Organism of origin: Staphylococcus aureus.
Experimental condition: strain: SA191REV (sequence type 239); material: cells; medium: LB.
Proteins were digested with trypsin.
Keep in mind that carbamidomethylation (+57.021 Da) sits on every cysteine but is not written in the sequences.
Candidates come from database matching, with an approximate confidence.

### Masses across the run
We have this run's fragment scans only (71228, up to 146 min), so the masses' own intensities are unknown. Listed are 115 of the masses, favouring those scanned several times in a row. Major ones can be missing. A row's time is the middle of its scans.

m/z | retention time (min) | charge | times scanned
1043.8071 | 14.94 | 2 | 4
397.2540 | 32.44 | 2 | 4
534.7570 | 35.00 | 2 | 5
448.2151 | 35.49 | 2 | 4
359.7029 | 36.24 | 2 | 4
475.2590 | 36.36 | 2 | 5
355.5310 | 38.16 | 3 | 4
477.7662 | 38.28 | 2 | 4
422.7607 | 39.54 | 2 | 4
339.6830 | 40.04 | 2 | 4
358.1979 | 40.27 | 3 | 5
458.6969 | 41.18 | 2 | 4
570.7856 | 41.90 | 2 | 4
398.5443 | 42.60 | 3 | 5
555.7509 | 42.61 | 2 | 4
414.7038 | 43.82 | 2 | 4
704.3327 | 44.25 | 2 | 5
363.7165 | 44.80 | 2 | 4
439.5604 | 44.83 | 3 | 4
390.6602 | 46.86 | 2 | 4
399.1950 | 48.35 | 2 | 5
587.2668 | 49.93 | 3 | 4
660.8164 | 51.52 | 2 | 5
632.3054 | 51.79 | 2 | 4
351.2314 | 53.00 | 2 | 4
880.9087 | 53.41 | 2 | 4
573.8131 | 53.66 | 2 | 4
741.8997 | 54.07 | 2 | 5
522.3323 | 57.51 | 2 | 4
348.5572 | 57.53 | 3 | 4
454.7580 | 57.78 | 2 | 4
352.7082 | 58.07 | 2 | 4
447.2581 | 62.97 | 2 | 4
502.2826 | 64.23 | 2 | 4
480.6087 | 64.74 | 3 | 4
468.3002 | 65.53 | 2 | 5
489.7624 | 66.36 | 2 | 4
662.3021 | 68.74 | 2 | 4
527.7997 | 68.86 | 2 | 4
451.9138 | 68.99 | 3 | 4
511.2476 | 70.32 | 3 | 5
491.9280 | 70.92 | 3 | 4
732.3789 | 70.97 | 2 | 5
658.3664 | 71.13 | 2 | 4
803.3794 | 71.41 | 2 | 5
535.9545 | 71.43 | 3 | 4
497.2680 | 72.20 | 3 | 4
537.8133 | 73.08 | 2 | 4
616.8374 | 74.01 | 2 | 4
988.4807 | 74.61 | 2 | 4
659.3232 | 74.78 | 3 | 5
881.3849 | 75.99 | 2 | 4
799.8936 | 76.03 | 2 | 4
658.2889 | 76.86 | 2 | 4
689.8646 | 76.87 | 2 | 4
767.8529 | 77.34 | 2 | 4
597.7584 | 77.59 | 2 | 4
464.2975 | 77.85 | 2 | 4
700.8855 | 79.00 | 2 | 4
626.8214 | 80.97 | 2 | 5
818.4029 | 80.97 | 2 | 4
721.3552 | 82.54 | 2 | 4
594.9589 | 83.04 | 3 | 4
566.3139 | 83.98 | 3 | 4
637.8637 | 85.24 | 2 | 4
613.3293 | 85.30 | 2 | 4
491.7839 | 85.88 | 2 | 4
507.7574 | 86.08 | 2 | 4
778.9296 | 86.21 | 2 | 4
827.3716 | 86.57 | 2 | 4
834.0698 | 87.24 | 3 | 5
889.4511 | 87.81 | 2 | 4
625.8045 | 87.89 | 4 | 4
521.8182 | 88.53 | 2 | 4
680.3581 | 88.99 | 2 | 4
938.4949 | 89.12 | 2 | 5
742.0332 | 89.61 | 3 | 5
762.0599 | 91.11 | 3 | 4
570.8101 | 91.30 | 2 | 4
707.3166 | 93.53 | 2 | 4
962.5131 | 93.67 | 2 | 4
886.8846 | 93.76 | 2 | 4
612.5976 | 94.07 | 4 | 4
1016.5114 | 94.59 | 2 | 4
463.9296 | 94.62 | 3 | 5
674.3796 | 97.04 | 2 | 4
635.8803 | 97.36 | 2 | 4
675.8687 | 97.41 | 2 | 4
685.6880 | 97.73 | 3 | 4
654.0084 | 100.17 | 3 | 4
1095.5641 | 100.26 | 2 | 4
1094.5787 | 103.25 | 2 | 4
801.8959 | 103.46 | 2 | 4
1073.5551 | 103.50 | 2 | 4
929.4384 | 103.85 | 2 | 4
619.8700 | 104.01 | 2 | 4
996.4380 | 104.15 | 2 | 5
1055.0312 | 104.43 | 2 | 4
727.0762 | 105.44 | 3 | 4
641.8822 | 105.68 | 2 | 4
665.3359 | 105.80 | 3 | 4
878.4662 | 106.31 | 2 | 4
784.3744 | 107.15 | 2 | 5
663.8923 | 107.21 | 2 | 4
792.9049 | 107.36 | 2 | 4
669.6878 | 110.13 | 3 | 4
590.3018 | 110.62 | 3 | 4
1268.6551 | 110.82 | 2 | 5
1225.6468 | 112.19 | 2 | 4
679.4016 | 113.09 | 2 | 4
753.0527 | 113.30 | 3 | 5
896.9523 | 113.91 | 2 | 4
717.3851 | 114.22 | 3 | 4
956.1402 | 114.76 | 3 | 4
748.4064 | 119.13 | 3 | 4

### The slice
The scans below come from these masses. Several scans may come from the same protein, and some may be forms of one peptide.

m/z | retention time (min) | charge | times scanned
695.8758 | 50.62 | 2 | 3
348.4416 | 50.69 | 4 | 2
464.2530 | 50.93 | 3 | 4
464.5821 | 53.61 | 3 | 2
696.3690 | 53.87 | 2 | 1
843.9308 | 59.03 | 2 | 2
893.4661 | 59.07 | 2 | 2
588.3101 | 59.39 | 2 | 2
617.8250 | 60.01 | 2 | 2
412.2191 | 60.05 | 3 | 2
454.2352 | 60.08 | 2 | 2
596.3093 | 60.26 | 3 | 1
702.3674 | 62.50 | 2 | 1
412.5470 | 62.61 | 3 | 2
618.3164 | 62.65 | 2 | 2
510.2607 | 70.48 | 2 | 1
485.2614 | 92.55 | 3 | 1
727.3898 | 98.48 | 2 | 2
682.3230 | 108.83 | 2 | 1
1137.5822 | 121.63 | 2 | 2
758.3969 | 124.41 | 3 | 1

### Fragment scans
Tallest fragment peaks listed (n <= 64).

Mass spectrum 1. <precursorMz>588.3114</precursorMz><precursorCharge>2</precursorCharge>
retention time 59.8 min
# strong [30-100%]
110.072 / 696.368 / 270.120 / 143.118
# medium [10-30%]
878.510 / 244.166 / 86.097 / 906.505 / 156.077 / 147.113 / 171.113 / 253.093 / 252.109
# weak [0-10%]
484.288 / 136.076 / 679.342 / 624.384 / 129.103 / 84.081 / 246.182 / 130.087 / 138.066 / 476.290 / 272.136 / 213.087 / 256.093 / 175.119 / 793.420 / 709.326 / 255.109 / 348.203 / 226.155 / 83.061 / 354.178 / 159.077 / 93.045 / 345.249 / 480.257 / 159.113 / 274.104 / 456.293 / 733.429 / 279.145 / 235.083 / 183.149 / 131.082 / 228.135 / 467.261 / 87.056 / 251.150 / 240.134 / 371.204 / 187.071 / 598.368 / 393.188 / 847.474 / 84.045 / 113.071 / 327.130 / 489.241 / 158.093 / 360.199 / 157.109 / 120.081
Peptide call: RDVLPDPIHN
Confidence: 0.99
Fragment ions: 86.097: imm. L/I, 87.056: imm. N, 110.072: imm. H, 213.087: int PD, 251.150: int IH, 252.109: y2-H2O+, 253.093: y2-NH3+, 255.109: b2-NH3+, 270.120: y2+, 272.136: b2+, 348.203: int PIH, 354.178: b3-NH3+, 371.204: b3+, 456.293: a4+, 467.261: b4-NH3+, 480.257: y4+, 484.288: b4+, 679.342: b6-NH3+, 696.368: b6+, 793.420: b7+, 878.510: a8+, 906.505: b8+

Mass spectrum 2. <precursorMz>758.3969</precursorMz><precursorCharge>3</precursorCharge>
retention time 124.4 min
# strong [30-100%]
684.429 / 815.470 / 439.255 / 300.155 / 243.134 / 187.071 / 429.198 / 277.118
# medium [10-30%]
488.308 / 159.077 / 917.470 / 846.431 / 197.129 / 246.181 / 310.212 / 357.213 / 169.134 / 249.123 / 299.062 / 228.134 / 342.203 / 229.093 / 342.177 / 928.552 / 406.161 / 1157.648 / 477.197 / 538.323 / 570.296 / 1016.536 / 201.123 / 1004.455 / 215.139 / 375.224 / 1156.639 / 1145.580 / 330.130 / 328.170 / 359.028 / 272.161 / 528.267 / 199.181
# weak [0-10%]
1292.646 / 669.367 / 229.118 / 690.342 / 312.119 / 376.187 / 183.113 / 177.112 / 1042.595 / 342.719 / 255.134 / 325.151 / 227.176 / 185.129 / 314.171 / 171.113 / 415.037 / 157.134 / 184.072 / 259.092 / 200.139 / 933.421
Peptide call: DALEVFEEAINNIMPVLEVK
Confidence: 0.99
Fragment ions: 157.134: int AL-CO, 159.077: a2+, 169.134: int PV-CO, 185.129: int AL, 187.071: b2+, 197.129: int PV, 200.139: int IN-CO, 201.123: int EV-CO, 215.139: int LE-CO, 228.134: int IN, 229.093: int NN, 229.118: int EV, 243.134: int LE, 246.181: y2+, 249.123: int FE-CO, 259.092: int EE, 272.161: a3+, 277.118: int FE, 300.155: b3+, 310.212: int PVL, 312.119: int EEA-H2O, 314.171: int ALE, 328.170: int MPV, 330.130: int EEA, 342.177: int INN, 342.203: int LEV, 342.719: y6++, 357.213: y3-H2O+, 375.224: y3+, 376.187: int EVF, 406.161: int FEE, 429.198: b4+, 439.255: int PVLE, 477.197: int FEEA, 488.308: y4+, 528.267: b5+, 538.323: int PVLEV, 684.429: y6+, 815.470: y7+, 928.552: y8+, 933.421: b8+, 1004.455: b9+, 1042.595: y9+, 1156.639: y10+, 1157.648: y10+ isotope

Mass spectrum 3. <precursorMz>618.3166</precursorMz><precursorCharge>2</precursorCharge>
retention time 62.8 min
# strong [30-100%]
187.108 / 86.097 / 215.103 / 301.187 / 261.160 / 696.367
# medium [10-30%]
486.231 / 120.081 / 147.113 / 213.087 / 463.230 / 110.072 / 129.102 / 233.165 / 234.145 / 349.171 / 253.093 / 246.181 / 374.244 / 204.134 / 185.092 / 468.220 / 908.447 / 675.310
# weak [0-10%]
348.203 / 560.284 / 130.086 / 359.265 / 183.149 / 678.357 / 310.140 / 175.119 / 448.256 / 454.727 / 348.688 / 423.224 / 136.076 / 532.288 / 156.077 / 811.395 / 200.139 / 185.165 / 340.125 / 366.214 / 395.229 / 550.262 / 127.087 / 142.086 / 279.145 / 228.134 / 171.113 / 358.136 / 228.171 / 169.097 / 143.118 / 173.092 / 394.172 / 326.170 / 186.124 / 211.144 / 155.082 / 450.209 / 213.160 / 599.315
Peptide call: DVLPDPIHN(+0.98)SK
Confidence: 0.99
Fragment ions: 86.097: imm. L/I, 110.072: imm. H, 129.102: y1-H2O+, 130.086: y1-NH3+, 147.113: y1+, 183.149: int LP-CO, 185.092: int PD-CO, 185.165: int VL-CO, 187.108: a2+, 211.144: int LP, 213.087: int PD, 213.160: int VL, 215.103: b2+, 234.145: y2+, 253.093: int HN(+0.98), 310.140: int PDP, 326.170: int LPD, 340.125: int HN(+0.98)S, 348.203: int PIH, 348.688: y6++, 349.171: y3+, 423.224: int LPDP, 454.727: y8++, 463.230: int DPIH, 468.220: y4-H2O+, 486.231: y4+, 550.262: int PIHN(+0.98)S, 560.284: int PDPIH, 599.315: y5+, 675.310: int PDPIHN(+0.98), 678.357: y6-H2O+, 696.367: y6+, 811.395: y7+, 908.447: y8+

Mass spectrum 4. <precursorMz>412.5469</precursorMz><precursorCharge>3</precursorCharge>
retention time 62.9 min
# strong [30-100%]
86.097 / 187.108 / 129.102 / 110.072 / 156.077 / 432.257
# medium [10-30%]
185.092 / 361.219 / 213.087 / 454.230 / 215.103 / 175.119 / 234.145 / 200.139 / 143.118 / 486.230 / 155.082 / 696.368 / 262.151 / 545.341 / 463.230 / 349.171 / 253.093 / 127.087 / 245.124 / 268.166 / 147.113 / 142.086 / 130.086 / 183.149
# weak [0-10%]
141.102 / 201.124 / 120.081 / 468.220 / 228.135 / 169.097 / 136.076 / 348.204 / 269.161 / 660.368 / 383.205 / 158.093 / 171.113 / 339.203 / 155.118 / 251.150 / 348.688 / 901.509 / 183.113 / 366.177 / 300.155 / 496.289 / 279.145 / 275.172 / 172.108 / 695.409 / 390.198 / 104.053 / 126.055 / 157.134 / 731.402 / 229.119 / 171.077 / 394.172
Same neutral mass as scan 3, in a different charge state and at about the same time. Recurring here: that scan's b2+, y1+, y2+, y3+, y4+, y6+ and y6++.
Peptide call: DVLPDPIHN(+0.98)SK
Confidence: 0.99
Fragment ions: 86.097: imm. L/I, 110.072: imm. H, 129.102: y1-H2O+, 130.086: y1-NH3+, 147.113: y1+, 187.108: a2+, 215.103: b2+, 234.145: y2+, 348.204: int PIH, 348.688: y6++, 349.171: y3+, 366.177: int IHN(+0.98), 463.230: int DPIH, 468.220: y4-H2O+, 486.230: y4+, 696.368: y6+

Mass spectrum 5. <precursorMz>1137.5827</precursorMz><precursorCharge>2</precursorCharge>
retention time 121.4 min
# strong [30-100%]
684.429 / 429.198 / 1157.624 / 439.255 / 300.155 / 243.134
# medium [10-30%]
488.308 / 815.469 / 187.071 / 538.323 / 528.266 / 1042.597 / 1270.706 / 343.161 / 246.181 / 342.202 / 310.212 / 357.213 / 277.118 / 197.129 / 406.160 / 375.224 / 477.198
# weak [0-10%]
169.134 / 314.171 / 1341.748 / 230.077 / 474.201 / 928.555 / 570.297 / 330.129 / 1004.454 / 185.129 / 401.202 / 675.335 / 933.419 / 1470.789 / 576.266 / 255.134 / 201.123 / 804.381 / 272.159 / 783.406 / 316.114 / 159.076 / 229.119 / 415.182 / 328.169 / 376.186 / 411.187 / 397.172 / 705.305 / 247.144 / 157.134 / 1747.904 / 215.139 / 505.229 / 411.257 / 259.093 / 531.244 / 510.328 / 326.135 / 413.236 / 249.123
Compared with scan 2, the neutral mass is about 0.98 Da heavier. The peaks in common include that scan's b9+, y2+, y3+, y4+, y6+, y7+, y8+ and y9+. Moved by the same mass: scan 2's y10+ to 1157.624.
Peptide call: DALEVFEEAIN(+0.98)NIMPVLEVK
Confidence: 0.98
Fragment ions: 157.134: int AL-CO, 159.076: a2+, 169.134: int PV-CO, 185.129: int AL, 187.071: b2+, 197.129: int PV, 201.123: int EV-CO, 215.139: int LE-CO, 229.119: int EV, 230.077: int N(+0.98)N, 243.134: int LE, 246.181: y2+, 247.144: int VF, 249.123: int FE-CO, 259.093: int EE, 272.159: a3+, 277.118: int FE, 300.155: b3+, 310.212: int PVL, 314.171: int ALE, 328.169: int MPV, 330.129: int EEA, 342.202: int LEV, 343.161: int IN(+0.98)N, 357.213: y3-H2O+, 375.224: y3+, 376.186: int EVF, 401.202: a4+, 406.160: int FEE, 411.187: b4-H2O+, 413.236: int ALEV, 429.198: b4+, 439.255: int PVLE, 474.201: int N(+0.98)NIM, 477.198: int FEEA, 488.308: y4+, 505.229: int EVFE, 528.266: b5+, 538.323: int PVLEV, 675.335: b6+, 684.429: y6+, 804.381: b7+, 815.469: y7+, 928.555: y8+, 933.419: b8+, 1004.454: b9+, 1042.597: y9+, 1157.624: y10+, 1270.706: y11+, 1341.748: y12+, 1470.789: y13+

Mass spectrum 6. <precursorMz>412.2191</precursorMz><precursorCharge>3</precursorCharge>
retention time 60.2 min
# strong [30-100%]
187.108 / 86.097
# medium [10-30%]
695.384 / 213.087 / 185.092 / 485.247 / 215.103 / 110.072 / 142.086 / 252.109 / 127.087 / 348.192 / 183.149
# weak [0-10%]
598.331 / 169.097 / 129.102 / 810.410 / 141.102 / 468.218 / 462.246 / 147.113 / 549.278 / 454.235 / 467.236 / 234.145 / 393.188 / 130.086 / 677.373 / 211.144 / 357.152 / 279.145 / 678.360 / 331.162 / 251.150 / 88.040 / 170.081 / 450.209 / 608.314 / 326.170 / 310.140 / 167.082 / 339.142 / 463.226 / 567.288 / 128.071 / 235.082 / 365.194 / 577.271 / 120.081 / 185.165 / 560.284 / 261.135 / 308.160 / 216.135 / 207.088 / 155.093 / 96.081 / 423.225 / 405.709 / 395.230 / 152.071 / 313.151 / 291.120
Against scan 3, the neutral mass is about 0.98 Da lighter. Recurring here: that scan's b2+, y1+ and y2+. Moved by the same mass: that scan's y3+ to 348.192, y4+ to 485.247, y5+ to 598.331, y6+ to 695.384, y7+ to 810.410.
Peptide call: DVLPDPIHNSK
Confidence: 0.99
Fragment ions: 86.097: imm. L/I, 88.040: a1+, 110.072: imm. H, 129.102: y1-H2O+, 130.086: y1-NH3+, 147.113: y1+, 183.149: int LP-CO, 185.092: int PD-CO, 187.108: a2+, 211.144: int LP, 213.087: int PD, 215.103: b2+, 216.135: y2-H2O+, 234.145: y2+, 251.150: int IH, 252.109: int HN, 310.140: int PDP, 326.170: int LPD, 331.162: y3-NH3+, 339.142: int HNS, 348.192: y3+, 365.194: int IHN, 405.709: y7++, 423.225: int LPDP, 454.235: y8++, 462.246: int PIHN, 467.236: y4-H2O+, 468.218: y4-NH3+, 485.247: y4+, 549.278: int PIHNS, 560.284: int PDPIH, 598.331: y5+, 677.373: y6-H2O+, 678.360: y6-NH3+, 695.384: y6+, 810.410: y7+

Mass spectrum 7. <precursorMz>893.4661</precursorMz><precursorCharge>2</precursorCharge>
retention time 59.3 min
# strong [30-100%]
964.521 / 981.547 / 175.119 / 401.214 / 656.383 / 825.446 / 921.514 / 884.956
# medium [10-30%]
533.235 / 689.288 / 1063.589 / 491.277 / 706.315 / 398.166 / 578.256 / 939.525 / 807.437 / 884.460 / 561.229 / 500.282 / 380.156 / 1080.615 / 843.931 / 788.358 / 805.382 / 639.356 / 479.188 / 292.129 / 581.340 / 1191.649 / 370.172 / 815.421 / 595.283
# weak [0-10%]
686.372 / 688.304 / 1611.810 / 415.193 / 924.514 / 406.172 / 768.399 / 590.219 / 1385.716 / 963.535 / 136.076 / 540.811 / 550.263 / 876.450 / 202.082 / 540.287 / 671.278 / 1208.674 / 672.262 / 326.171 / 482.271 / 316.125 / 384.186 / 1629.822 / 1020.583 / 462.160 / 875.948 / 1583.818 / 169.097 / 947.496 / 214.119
Peptide call: VGGSNYQVPVEVRPER
Confidence: 0.99
Fragment ions: 136.076: imm. Y, 175.119: y1+, 202.082: int SN, 214.119: b3+, 292.129: int YQ, 316.125: int GGSN, 326.171: int PVE, 384.186: y3-NH3+, 398.166: b5-NH3+, 401.214: y3+, 406.172: int NYQ, 415.193: b5+, 482.271: y8-H2O++, 491.277: y8++, 540.287: y4-NH3+, 540.811: y9++, 550.263: a6+, 561.229: b6-NH3+, 578.256: b6+, 581.340: int PVEVR, 639.356: y5-NH3+, 656.383: y5+, 686.372: y11++, 688.304: b7-H2O+, 689.288: b7-NH3+, 706.315: b7+, 768.399: y6-NH3+, 788.358: b8-NH3+, 805.382: b8+, 815.421: y14++, 843.931: y15++, 884.460: parent-H2O++, 884.956: parent-NH3++, 963.535: y8-H2O+, 964.521: y8-NH3+, 981.547: y8+, 1063.589: y9-NH3+, 1080.615: y9+, 1191.649: y10-NH3+, 1208.674: y10+, 1385.716: b13+, 1583.818: a15+, 1611.810: b15+, 1629.822: y14+

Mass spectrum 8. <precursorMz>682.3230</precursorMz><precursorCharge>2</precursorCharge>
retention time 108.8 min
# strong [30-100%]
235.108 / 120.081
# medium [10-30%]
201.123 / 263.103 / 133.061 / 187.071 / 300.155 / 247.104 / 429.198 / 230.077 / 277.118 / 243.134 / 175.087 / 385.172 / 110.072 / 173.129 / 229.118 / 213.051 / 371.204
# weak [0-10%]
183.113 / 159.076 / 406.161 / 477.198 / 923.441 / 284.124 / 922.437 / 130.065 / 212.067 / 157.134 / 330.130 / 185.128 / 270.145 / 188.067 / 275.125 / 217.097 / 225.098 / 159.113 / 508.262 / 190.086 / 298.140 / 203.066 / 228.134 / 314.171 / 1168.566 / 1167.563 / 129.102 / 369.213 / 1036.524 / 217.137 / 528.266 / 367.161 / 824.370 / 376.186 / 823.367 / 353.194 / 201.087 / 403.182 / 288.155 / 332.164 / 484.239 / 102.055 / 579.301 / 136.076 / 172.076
Compared with scan 2, this peptide measures about 909.54 Da lighter. The peaks in common include scan 2's b2+, b3+, b4+ and b5+. Shifted by that mass: that scan's y9+ to 133.061 (y1+ here), y10+ to 247.104 (y2+ here).
Peptide call: DALEVFEEAINN
Confidence: 0.99
Fragment ions: 102.055: imm. E, 120.081: imm. F, 133.061: y1+, 159.076: a2+, 187.071: b2+, 230.077: y2-NH3+, 247.104: y2+, 300.155: b3+, 314.171: int ALE, 330.130: int EEA, 376.186: int EVF, 406.161: int FEE, 429.198: b4+, 477.198: int FEEA, 528.266: b5+

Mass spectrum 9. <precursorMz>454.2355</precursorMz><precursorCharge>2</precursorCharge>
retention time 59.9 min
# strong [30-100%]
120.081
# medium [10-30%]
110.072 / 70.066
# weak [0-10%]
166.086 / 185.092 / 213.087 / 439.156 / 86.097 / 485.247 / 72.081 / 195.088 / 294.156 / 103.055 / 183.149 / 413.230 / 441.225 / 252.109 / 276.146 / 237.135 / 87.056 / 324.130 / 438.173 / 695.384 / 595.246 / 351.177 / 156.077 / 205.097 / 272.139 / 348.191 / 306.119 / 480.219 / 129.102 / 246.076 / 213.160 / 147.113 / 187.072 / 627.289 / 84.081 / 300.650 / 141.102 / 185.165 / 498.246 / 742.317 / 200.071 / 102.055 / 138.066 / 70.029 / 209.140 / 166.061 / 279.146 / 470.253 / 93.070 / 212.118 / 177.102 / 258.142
Peptide call: PDPIHNSK
Confidence: 0.30
Other contenders: none of these, 0.70
Fragment ions: 70.066: imm. P, 84.081: imm. K-NH3, 86.097: imm. L/I, 87.056: imm. N, 110.072: imm. H, 129.102: y1-H2O+, 147.113: y1+, 185.092: a2+, 213.087: b2+, 348.191: y3+, 485.247: y4+, 695.384: y6+

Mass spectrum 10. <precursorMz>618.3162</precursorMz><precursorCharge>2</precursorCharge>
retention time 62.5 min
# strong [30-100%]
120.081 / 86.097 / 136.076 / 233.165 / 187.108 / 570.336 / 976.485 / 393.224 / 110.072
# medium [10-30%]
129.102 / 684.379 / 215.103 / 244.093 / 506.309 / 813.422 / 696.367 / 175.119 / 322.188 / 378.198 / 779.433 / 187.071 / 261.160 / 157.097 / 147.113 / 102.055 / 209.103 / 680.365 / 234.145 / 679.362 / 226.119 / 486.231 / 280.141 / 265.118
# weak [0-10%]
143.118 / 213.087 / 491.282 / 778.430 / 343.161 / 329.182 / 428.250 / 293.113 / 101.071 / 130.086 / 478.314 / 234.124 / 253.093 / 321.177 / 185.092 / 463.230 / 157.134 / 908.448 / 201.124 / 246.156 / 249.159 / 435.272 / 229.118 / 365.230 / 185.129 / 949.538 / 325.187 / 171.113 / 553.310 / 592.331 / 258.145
The same precursor as scan 3 and at about the same time. The peaks in common include scan 3's b2+, y1+, y2+, y4+, y6+ and y8+.
Peptide call: DVLPDPIHN(+0.98)SK
Confidence: 0.80
Other contenders: none of these, 0.20
Fragment ions: 86.097: imm. L/I, 110.072: imm. H, 129.102: y1-H2O+, 130.086: y1-NH3+, 147.113: y1+, 187.108: a2+, 215.103: b2+, 234.145: y2+, 463.230: int DPIH, 486.231: y4+, 696.367: y6+, 908.448: y8+

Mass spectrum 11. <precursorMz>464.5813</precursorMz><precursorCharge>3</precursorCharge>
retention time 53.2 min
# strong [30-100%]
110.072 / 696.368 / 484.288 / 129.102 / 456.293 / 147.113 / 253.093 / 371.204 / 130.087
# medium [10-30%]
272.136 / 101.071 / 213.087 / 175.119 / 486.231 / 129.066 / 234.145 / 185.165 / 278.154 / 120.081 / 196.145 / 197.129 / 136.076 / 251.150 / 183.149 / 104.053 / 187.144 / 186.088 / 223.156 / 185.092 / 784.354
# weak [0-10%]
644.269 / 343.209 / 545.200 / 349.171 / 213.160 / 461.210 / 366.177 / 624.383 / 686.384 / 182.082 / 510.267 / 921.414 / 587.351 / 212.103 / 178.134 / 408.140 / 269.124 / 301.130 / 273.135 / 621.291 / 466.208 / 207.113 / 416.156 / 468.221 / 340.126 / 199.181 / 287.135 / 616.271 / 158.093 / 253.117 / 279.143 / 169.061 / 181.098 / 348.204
Against scan 4, the neutral mass is about 156.10 Da heavier. The peaks in common include that scan's y1+, y2+, y3+ and y4+. Shifted by that mass: scan 4's b2+ to 371.204 (b3+ here).
Peptide call: RDVLPDPIHN(+0.98)SK
Confidence: 0.99
Fragment ions: 110.072: imm. H, 129.102: y1-H2O+, 130.087: y1-NH3+, 147.113: y1+, 234.145: y2+, 272.136: b2+, 340.126: int HN(+0.98)S, 343.209: a3+, 348.204: int PIH, 349.171: y3+, 366.177: int IHN(+0.98), 371.204: b3+, 456.293: a4+, 468.221: y4-H2O+, 484.288: b4+, 486.231: y4+, 696.368: b6+

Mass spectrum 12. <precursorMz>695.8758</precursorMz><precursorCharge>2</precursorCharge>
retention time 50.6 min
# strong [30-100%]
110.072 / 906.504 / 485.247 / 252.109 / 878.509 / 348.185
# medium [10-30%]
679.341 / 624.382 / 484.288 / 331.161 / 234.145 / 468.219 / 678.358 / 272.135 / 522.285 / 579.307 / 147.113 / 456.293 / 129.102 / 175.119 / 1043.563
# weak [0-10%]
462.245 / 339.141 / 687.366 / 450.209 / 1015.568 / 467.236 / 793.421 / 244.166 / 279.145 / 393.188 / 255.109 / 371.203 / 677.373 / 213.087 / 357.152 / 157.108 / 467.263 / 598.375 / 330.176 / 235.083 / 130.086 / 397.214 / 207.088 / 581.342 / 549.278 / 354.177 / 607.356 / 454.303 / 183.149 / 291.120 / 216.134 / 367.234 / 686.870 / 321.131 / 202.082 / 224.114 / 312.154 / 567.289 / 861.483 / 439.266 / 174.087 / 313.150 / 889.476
Compared with scan 11, this peptide measures about 0.99 Da lighter. Shared peaks include that scan's b2+, b3+, b4+, y1+ and y2+. Moved by the same mass: scan 11's y3+ to 348.185, y4+ to 485.247.
Peptide call: RDVLPDPIHNSK
Confidence: 0.99
Fragment ions: 110.072: imm. H, 129.102: y1-H2O+, 130.086: y1-NH3+, 147.113: y1+, 174.087: int NS-CO, 202.082: int NS, 213.087: int PD, 216.134: y2-H2O+, 224.114: int HN-CO, 234.145: y2+, 252.109: int HN, 255.109: b2-NH3+, 272.135: b2+, 321.131: int HNS-H2O, 330.176: y3-H2O+, 331.161: y3-NH3+, 339.141: int HNS, 348.185: y3+, 354.177: b3-NH3+, 371.203: b3+, 397.214: b7++, 456.293: a4+, 462.245: int PIHN, 467.236: y4-H2O+, 467.263: b4-NH3+, 468.219: y4-NH3+, 484.288: b4+, 485.247: y4+, 522.285: b9++, 549.278: int PIHNS, 579.307: b10++, 581.342: b5+, 677.373: y6-H2O+, 678.358: b6-H2O+, 679.341: b6-NH3+, 686.870: parent-H2O++, 687.366: parent-NH3++, 793.421: b7+, 878.509: a8+, 889.476: b8-NH3+, 906.504: b8+, 1015.568: a9+, 1043.563: b9+

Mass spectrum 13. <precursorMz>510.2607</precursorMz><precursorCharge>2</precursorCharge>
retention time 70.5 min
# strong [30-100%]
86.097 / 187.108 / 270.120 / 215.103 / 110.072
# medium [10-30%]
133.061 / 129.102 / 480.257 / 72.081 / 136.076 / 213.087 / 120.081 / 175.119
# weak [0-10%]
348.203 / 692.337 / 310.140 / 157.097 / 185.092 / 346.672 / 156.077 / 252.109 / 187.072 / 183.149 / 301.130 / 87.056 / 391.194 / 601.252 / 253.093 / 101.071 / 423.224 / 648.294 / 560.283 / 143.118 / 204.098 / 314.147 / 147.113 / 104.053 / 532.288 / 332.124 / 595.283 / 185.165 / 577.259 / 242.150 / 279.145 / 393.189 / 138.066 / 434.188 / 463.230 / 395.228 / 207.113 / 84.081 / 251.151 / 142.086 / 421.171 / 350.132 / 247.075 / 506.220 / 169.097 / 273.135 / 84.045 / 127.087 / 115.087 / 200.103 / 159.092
Relative to scan 1, this peptide measures about 156.10 Da lighter. Shared peaks include that scan's y2+ and y4+. Shifted by that mass: that scan's b3+ to 215.103 (b2+ here).
Peptide call: DVLPDPIHN
Confidence: 0.99
Fragment ions: 72.081: imm. V, 86.097: imm. L/I, 87.056: imm. N, 110.072: imm. H, 133.061: y1+, 185.092: int PD-CO, 187.108: a2+, 213.087: int PD, 215.103: b2+, 251.151: int IH, 252.109: y2-H2O+, 253.093: y2-NH3+, 270.120: y2+, 310.140: int PDP, 346.672: y6++, 348.203: int PIH, 423.224: int LPDP, 463.230: y4-NH3+, 480.257: y4+, 560.283: int PDPIH, 595.283: y5+, 692.337: y6+

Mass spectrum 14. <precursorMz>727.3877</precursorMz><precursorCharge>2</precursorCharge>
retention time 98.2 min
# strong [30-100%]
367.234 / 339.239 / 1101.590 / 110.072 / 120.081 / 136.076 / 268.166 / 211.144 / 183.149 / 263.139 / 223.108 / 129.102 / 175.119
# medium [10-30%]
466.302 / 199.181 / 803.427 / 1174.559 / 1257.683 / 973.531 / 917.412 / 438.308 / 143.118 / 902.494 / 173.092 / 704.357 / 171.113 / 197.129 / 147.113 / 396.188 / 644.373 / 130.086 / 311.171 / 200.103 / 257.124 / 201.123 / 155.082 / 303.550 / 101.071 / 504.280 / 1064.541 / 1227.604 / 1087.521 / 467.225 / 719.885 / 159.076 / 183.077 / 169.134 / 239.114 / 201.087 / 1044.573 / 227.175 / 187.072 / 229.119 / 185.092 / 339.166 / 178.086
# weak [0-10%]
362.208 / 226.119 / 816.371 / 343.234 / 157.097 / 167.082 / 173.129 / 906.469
Peptide call: ILYSAFDLVEQR
Confidence: 0.90
Fragment ions: 101.071: imm. Q, 120.081: imm. F, 136.076: imm. Y, 175.119: y1+, 199.181: a2+, 227.175: b2+, 644.373: y5+, 906.469: y7+, 1064.541: y9+, 1227.604: y10+

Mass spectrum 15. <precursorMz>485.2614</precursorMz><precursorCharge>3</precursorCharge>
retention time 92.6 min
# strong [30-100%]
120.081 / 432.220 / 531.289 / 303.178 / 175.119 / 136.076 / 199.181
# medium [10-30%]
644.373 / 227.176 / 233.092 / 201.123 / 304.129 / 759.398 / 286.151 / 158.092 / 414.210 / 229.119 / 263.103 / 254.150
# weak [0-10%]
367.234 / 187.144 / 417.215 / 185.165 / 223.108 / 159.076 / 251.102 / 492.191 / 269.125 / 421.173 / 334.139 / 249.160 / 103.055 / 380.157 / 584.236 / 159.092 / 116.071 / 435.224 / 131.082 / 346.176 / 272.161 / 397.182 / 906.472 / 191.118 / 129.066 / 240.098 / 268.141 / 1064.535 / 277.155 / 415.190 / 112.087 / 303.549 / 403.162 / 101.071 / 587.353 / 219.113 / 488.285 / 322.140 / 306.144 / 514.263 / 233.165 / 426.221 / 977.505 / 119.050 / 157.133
Same neutral mass as scan 14, at another charge, but 6 min earlier. Shared peaks include that scan's b2+, y1+, y5+, y7+ and y9+.
Peptide call: ILYSAFDLVEQR
Confidence: 0.99
Fragment ions: 101.071: imm. Q, 112.087: imm. R-NH3, 120.081: imm. F, 131.082: int SA-CO, 136.076: imm. Y, 158.092: y1-NH3+, 159.076: int SA, 175.119: y1+, 191.118: int AF-CO, 199.181: a2+, 201.123: int DL-CO, 219.113: int AF, 223.108: int YS-CO, 227.176: b2+, 229.119: int DL, 233.092: int YS-H2O, 249.160: int LY-CO, 251.102: int YS, 263.103: int FD, 277.155: int LY, 286.151: y2-NH3+, 303.178: y2+, 304.129: int YSA-H2O, 306.144: int SAF, 322.140: int YSA, 334.139: int AFD, 414.210: y3-H2O+, 415.190: y3-NH3+, 421.173: int SAFD, 432.220: y3+, 435.224: int LYSA, 514.263: y4-NH3+, 531.289: y4+, 644.373: y5+, 759.398: y6+, 906.472: y7+, 977.505: y8+, 1064.535: y9+

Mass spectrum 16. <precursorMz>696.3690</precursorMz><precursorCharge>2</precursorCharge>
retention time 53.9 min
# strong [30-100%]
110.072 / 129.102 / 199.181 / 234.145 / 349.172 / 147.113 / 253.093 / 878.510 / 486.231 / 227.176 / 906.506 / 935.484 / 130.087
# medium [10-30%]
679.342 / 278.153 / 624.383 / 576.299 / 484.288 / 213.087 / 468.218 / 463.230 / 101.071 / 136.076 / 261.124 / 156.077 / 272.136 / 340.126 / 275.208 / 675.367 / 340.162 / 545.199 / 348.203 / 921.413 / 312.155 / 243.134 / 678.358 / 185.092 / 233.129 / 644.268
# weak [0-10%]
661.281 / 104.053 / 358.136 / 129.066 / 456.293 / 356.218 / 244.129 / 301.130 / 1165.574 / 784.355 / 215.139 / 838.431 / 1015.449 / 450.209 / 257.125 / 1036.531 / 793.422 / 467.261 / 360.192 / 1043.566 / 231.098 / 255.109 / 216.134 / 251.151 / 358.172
The same neutral mass as scan 11, at another charge. Recurring here: scan 11's b2+, b4+, y1+, y2+, y3+ and y4+.
Peptide call: RDVLPDPIHN(+0.98)SK
Confidence: 0.99
Fragment ions: 110.072: imm. H, 129.102: y1-H2O+, 130.087: y1-NH3+, 147.113: y1+, 216.134: y2-H2O+, 234.145: y2+, 255.109: b2-NH3+, 272.136: b2+, 340.126: int HN(+0.98)S, 348.203: int PIH, 349.172: y3+, 456.293: a4+, 463.230: int DPIH, 467.261: b4-NH3+, 468.218: y4-H2O+, 484.288: b4+, 486.231: y4+, 678.358: b6-H2O+, 679.342: b6-NH3+, 793.422: b7+, 878.510: a8+, 906.506: b8+, 1043.566: b9+

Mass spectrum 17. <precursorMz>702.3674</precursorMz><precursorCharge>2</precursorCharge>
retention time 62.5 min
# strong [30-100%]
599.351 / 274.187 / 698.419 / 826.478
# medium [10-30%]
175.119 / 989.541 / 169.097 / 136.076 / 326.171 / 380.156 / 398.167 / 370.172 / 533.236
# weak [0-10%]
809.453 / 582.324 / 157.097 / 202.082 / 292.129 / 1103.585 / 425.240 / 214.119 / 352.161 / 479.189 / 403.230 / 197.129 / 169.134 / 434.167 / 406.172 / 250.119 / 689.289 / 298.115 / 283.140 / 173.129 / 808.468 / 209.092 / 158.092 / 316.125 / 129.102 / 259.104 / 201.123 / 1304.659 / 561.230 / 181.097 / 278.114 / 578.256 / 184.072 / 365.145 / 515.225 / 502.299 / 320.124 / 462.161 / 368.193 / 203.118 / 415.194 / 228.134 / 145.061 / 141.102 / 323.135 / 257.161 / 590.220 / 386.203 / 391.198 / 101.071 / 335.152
Compared with scan 7, the neutral mass is about 382.20 Da lighter. Recurring here: that scan's b3+, b5+, b6+ and y1+. Moved by the same mass: that scan's y5+ to 274.187 (y2+ here), y8+ to 599.351 (y5+ here), y9+ to 698.419 (y6+ here), y10+ to 826.478 (y7+ here).
Peptide call: VGGSNYQVPVEVR
Confidence: 0.99
Fragment ions: 101.071: imm. Q, 129.102: a2+, 136.076: imm. Y, 145.061: int GS, 157.097: b2+, 158.092: y1-NH3+, 169.134: int VP-CO, 175.119: y1+, 184.072: int SN-H2O, 197.129: int VP, 202.082: int SN, 214.119: b3+, 228.134: int QV, 250.119: int NY-CO, 257.161: y2-NH3+, 259.104: int GSN, 274.187: y2+, 278.114: int NY, 283.140: b4-H2O+, 292.129: int YQ, 316.125: int GGSN, 326.171: int PVE, 365.145: int SNY, 386.203: y3-NH3+, 391.198: int YQV, 398.167: b5-NH3+, 403.230: y3+, 406.172: int NYQ, 415.194: b5+, 425.240: int VPVE, 502.299: y4+, 561.230: b6-NH3+, 578.256: b6+, 582.324: y5-NH3+, 599.351: y5+, 689.289: b7-NH3+, 698.419: y6+, 808.468: y7-H2O+, 809.453: y7-NH3+, 826.478: y7+, 989.541: y8+, 1103.585: y9+, 1304.659: y12+

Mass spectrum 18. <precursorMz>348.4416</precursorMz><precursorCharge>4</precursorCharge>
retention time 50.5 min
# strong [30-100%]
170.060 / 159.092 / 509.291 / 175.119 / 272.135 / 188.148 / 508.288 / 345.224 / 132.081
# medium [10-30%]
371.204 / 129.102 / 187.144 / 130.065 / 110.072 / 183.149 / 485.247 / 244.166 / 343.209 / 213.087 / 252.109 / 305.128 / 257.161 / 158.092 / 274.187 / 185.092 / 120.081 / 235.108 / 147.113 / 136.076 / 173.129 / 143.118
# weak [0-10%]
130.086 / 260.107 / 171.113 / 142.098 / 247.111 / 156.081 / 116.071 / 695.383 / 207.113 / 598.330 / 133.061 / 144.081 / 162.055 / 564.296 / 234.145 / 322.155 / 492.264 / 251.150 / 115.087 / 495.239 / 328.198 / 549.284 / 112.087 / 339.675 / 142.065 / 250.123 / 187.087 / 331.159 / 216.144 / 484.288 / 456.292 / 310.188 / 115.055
Same neutral mass as scan 12, in a different charge state and at about the same time. The peaks in common include that scan's b2+, b3+, b4+, y1+, y2+ and y4+.
Peptide call: RDVLPDPIHNSK
Confidence: 0.99
Fragment ions: 110.072: imm. H, 112.087: imm. R-NH3, 129.102: y1-H2O+, 130.086: y1-NH3+, 147.113: y1+, 234.145: y2+, 272.135: b2+, 331.159: y3-NH3+, 343.209: a3+, 371.204: b3+, 456.292: a4+, 484.288: b4+, 485.247: y4+, 598.330: y5+, 695.383: y6+

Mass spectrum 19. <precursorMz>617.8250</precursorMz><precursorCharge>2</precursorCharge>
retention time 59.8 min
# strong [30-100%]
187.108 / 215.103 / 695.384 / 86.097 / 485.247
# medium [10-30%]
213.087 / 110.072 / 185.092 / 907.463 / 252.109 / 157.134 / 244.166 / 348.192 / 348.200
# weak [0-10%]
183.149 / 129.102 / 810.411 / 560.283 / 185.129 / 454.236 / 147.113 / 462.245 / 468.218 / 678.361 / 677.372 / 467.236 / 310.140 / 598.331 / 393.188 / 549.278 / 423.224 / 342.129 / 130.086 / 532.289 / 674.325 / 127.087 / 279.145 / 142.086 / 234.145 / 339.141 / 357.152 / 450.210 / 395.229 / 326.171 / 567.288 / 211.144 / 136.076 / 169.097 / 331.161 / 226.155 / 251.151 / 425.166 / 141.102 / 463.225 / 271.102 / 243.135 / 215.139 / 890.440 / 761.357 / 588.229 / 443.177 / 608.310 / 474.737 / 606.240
The same neutral mass as scan 6, in a different charge state and at about the same time. Recurring here: scan 6's y1+, y2+, y3+, y4+, y5+, y6+, y7+ and y8++.
Peptide call: DVLPDPIHNSK
Confidence: 0.99
Fragment ions: 86.097: imm. L/I, 110.072: imm. H, 129.102: y1-H2O+, 130.086: y1-NH3+, 147.113: y1+, 183.149: int LP-CO, 185.092: int PD-CO, 187.108: a2+, 211.144: int LP, 213.087: int PD, 215.103: b2+, 234.145: y2+, 251.151: int IH, 252.109: int HN, 310.140: int PDP, 326.171: int LPD, 331.161: y3-NH3+, 339.141: int HNS, 348.192: y3+, 348.200: int PIH, 423.224: int LPDP, 454.236: y8++, 462.245: int PIHN, 467.236: y4-H2O+, 468.218: y4-NH3+, 485.247: y4+, 549.278: int PIHNS, 560.283: int PDPIH, 598.331: y5+, 674.325: int PDPIHN, 677.372: y6-H2O+, 678.361: y6-NH3+, 695.384: y6+, 810.411: y7+, 890.440: y8-NH3+, 907.463: y8+

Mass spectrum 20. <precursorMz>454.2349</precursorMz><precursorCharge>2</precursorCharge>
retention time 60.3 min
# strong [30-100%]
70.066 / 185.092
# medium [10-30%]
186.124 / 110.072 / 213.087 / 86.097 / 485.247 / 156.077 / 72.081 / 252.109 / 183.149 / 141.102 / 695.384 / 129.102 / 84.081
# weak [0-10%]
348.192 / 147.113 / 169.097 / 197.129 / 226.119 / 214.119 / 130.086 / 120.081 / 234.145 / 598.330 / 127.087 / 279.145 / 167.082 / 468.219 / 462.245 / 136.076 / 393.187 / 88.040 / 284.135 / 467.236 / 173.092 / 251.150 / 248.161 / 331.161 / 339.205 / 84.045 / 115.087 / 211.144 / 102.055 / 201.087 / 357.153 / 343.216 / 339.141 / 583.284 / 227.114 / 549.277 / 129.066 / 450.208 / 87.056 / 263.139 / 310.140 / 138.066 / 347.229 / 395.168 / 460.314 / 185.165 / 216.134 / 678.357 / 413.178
Against scan 19, this peptide measures about 327.18 Da lighter. Recurring here: that scan's y1+, y2+, y3+, y4+, y5+ and y6+.
Peptide call: PDPIHNSK
Confidence: 0.99
Fragment ions: 70.066: imm. P, 84.081: imm. K-NH3, 86.097: imm. L/I, 87.056: imm. N, 88.040: imm. D, 110.072: imm. H, 129.102: y1-H2O+, 130.086: y1-NH3+, 147.113: y1+, 183.149: int PI-CO, 185.092: a2+, 211.144: int PI, 213.087: b2+, 216.134: y2-H2O+, 234.145: y2+, 251.150: int IH, 252.109: int HN, 310.140: b3+, 331.161: y3-NH3+, 339.141: int HNS, 348.192: y3+, 462.245: int PIHN, 467.236: y4-H2O+, 468.219: y4-NH3+, 485.247: y4+, 549.277: int PIHNS, 598.330: y5+, 678.357: y6-NH3+, 695.384: y6+

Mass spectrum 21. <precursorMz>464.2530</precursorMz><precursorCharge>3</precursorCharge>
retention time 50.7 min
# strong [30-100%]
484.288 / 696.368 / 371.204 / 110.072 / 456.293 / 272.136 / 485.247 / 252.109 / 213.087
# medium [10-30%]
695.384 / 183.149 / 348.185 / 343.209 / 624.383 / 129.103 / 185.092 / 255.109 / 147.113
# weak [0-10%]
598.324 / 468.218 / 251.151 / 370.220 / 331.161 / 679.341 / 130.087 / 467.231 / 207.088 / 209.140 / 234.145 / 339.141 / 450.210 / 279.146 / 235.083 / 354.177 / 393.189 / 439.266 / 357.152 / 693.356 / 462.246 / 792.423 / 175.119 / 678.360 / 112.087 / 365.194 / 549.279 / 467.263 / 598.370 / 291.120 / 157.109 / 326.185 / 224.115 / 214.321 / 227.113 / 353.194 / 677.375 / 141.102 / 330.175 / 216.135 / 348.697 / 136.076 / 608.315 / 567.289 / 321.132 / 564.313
Same neutral mass as scan 12, at another charge and at about the same time. The peaks in common include scan 12's b2+, b3+, b4+, y1+, y2+, y3+ and y4+.
Peptide call: RDVLPDPIHNSK
Confidence: 0.99
Fragment ions: 110.072: imm. H, 112.087: imm. R-NH3, 129.103: y1-H2O+, 130.087: y1-NH3+, 147.113: y1+, 185.092: int PD-CO, 213.087: int PD, 216.135: y2-H2O+, 224.115: int HN-CO, 234.145: y2+, 251.151: int IH, 252.109: int HN, 255.109: b2-NH3+, 272.136: b2+, 321.132: int HNS-H2O, 330.175: y3-H2O+, 331.161: y3-NH3+, 339.141: int HNS, 343.209: a3+, 348.185: y3+, 353.194: b3-H2O+, 354.177: b3-NH3+, 365.194: int IHN, 371.204: b3+, 456.293: a4+, 462.246: int PIHN, 467.263: b4-NH3+, 468.218: y4-NH3+, 484.288: b4+, 485.247: y4+, 549.279: int PIHNS, 564.313: b5-NH3+, 677.375: y6-H2O+, 678.360: b6-H2O+, 679.341: b6-NH3+, 695.384: y6+, 696.368: b6+

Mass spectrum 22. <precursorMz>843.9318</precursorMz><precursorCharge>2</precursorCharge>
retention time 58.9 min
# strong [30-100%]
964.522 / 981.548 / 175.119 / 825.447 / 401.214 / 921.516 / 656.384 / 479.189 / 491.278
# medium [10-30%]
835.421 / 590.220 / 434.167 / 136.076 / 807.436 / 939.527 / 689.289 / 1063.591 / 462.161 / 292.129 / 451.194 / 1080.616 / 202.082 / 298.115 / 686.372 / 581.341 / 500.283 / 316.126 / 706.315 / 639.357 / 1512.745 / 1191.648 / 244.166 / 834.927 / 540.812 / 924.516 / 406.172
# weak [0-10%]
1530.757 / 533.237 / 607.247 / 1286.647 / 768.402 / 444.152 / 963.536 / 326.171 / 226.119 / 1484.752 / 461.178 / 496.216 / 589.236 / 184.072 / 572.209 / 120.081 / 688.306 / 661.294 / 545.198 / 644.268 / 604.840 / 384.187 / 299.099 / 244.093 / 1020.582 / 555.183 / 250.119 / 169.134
Relative to scan 7, the neutral mass is about 99.07 Da lighter. The peaks in common include scan 7's y1+, y3+, y5+, y8+, y8++, y9+, y9++ and y11++. Moved by the same mass: scan 7's b5+ to 316.126 (b4+ here), b6+ to 479.189 (b5+ here), b7+ to 607.247 (b6+ here), b8+ to 706.315 (b7+ here), b13+ to 1286.647 (b12+ here).
Peptide call: GGSNYQVPVEVRPER
Confidence: 0.99
Fragment ions: 136.076: imm. Y, 175.119: y1+, 184.072: b3-H2O+, 202.082: b3+, 292.129: int YQ, 298.115: b4-H2O+, 299.099: b4-NH3+, 316.126: b4+, 326.171: int PVE, 384.187: y3-NH3+, 401.214: y3+, 406.172: int NYQ, 451.194: a5+, 461.178: b5-H2O+, 462.161: b5-NH3+, 479.189: b5+, 491.278: y8++, 540.812: y9++, 581.341: int PVEVR, 589.236: b6-H2O+, 590.220: b6-NH3+, 604.840: y10++, 607.247: b6+, 639.357: y5-NH3+, 656.384: y5+, 686.372: y11++, 688.306: b7-H2O+, 689.289: b7-NH3+, 706.315: b7+, 768.402: y6-NH3+, 834.927: parent-H2O++, 835.421: parent-NH3++, 963.536: y8-H2O+, 964.522: y8-NH3+, 981.548: y8+, 1063.591: y9-NH3+, 1080.616: y9+, 1191.648: y10-NH3+, 1286.647: b12+, 1484.752: a14+, 1512.745: b14+

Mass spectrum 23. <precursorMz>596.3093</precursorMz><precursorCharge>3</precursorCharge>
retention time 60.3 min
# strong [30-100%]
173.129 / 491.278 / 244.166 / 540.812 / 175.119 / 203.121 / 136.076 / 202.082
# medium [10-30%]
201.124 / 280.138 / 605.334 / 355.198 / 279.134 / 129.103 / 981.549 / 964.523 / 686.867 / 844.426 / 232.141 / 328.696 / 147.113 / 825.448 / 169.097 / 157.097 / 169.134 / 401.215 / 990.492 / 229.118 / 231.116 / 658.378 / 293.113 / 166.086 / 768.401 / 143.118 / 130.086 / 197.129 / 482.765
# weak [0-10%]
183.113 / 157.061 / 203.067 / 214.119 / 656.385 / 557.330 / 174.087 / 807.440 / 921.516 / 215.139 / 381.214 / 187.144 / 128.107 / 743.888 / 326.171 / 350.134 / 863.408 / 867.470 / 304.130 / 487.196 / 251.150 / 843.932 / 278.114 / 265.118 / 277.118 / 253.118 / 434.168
Against scan 7, this peptide measures about 0.99 Da heavier. The peaks in common include scan 7's b3+, y1+, y3+, y5+, y8+, y8++ and y9++. Moved by the same mass, divided by the ion's charge: that scan's y11++ to 686.867, y15++ to 844.426.
Peptide call: VGGSNYQ(+0.98)VPVEVRPER
Confidence: 0.98
Fragment ions: 129.103: a2+, 136.076: imm. Y, 157.097: b2+, 175.119: y1+, 202.082: int GGS, 214.119: b3+, 326.171: int Q(+0.98)VP, 328.696: y5++, 401.215: y3+, 482.765: y8-NH3++, 491.278: y8++, 540.812: y9++, 605.334: y10++, 656.385: y5+, 686.867: y11++, 743.888: y12++, 768.401: y6-NH3+, 844.426: y15++, 867.470: y7-NH3+, 964.523: y8-NH3+, 981.549: y8+

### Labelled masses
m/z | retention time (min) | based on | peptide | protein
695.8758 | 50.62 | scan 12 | RDVLPDPIHNSK | rpsG
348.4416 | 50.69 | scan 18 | RDVLPDPIHNSK | rpsG
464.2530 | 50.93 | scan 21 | RDVLPDPIHNSK | rpsG
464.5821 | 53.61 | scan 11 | RDVLPDPIHN(+0.98)SK | rpsG
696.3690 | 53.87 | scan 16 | RDVLPDPIHN(+0.98)SK | rpsG
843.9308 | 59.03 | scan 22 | GGSNYQVPVEVRPER | rpsG
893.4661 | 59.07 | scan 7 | VGGSNYQVPVEVRPER | rpsG
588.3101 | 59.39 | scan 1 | RDVLPDPIHN | rpsG
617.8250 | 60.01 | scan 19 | DVLPDPIHNSK | rpsG
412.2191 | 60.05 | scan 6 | DVLPDPIHNSK | rpsG
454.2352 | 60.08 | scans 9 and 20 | PDPIHNSK | rpsG
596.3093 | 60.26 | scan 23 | VGGSNYQ(+0.98)VPVEVRPER | rpsG
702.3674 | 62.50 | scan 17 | VGGSNYQVPVEVR | rpsG
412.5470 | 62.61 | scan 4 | DVLPDPIHN(+0.98)SK | rpsG
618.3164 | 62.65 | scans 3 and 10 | DVLPDPIHN(+0.98)SK | rpsG
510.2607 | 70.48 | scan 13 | DVLPDPIHN | rpsG
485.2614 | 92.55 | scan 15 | ILYSAFDLVEQR | rpsG
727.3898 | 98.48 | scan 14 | ILYSAFDLVEQR | rpsG
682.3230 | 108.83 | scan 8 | DALEVFEEAINN | rpsG
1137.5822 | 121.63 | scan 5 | DALEVFEEAIN(+0.98)NIMPVLEVK | rpsG
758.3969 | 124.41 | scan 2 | DALEVFEEAINNIMPVLEVK | rpsG

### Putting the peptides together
- Scans 1, 2, 3, 4, 5, 6, 7, 8, 11, 12, 13, 14, 15, 16, 17, 18, 19, 20, 21, 22 and 23: 11 peptides of Small ribosomal subunit protein uS7 (rpsG, P66615). These scans cover residues 10-21, 42-53, 57-76 and 80-95 of its 156 residues. Scans 9 and 10 may belong here too.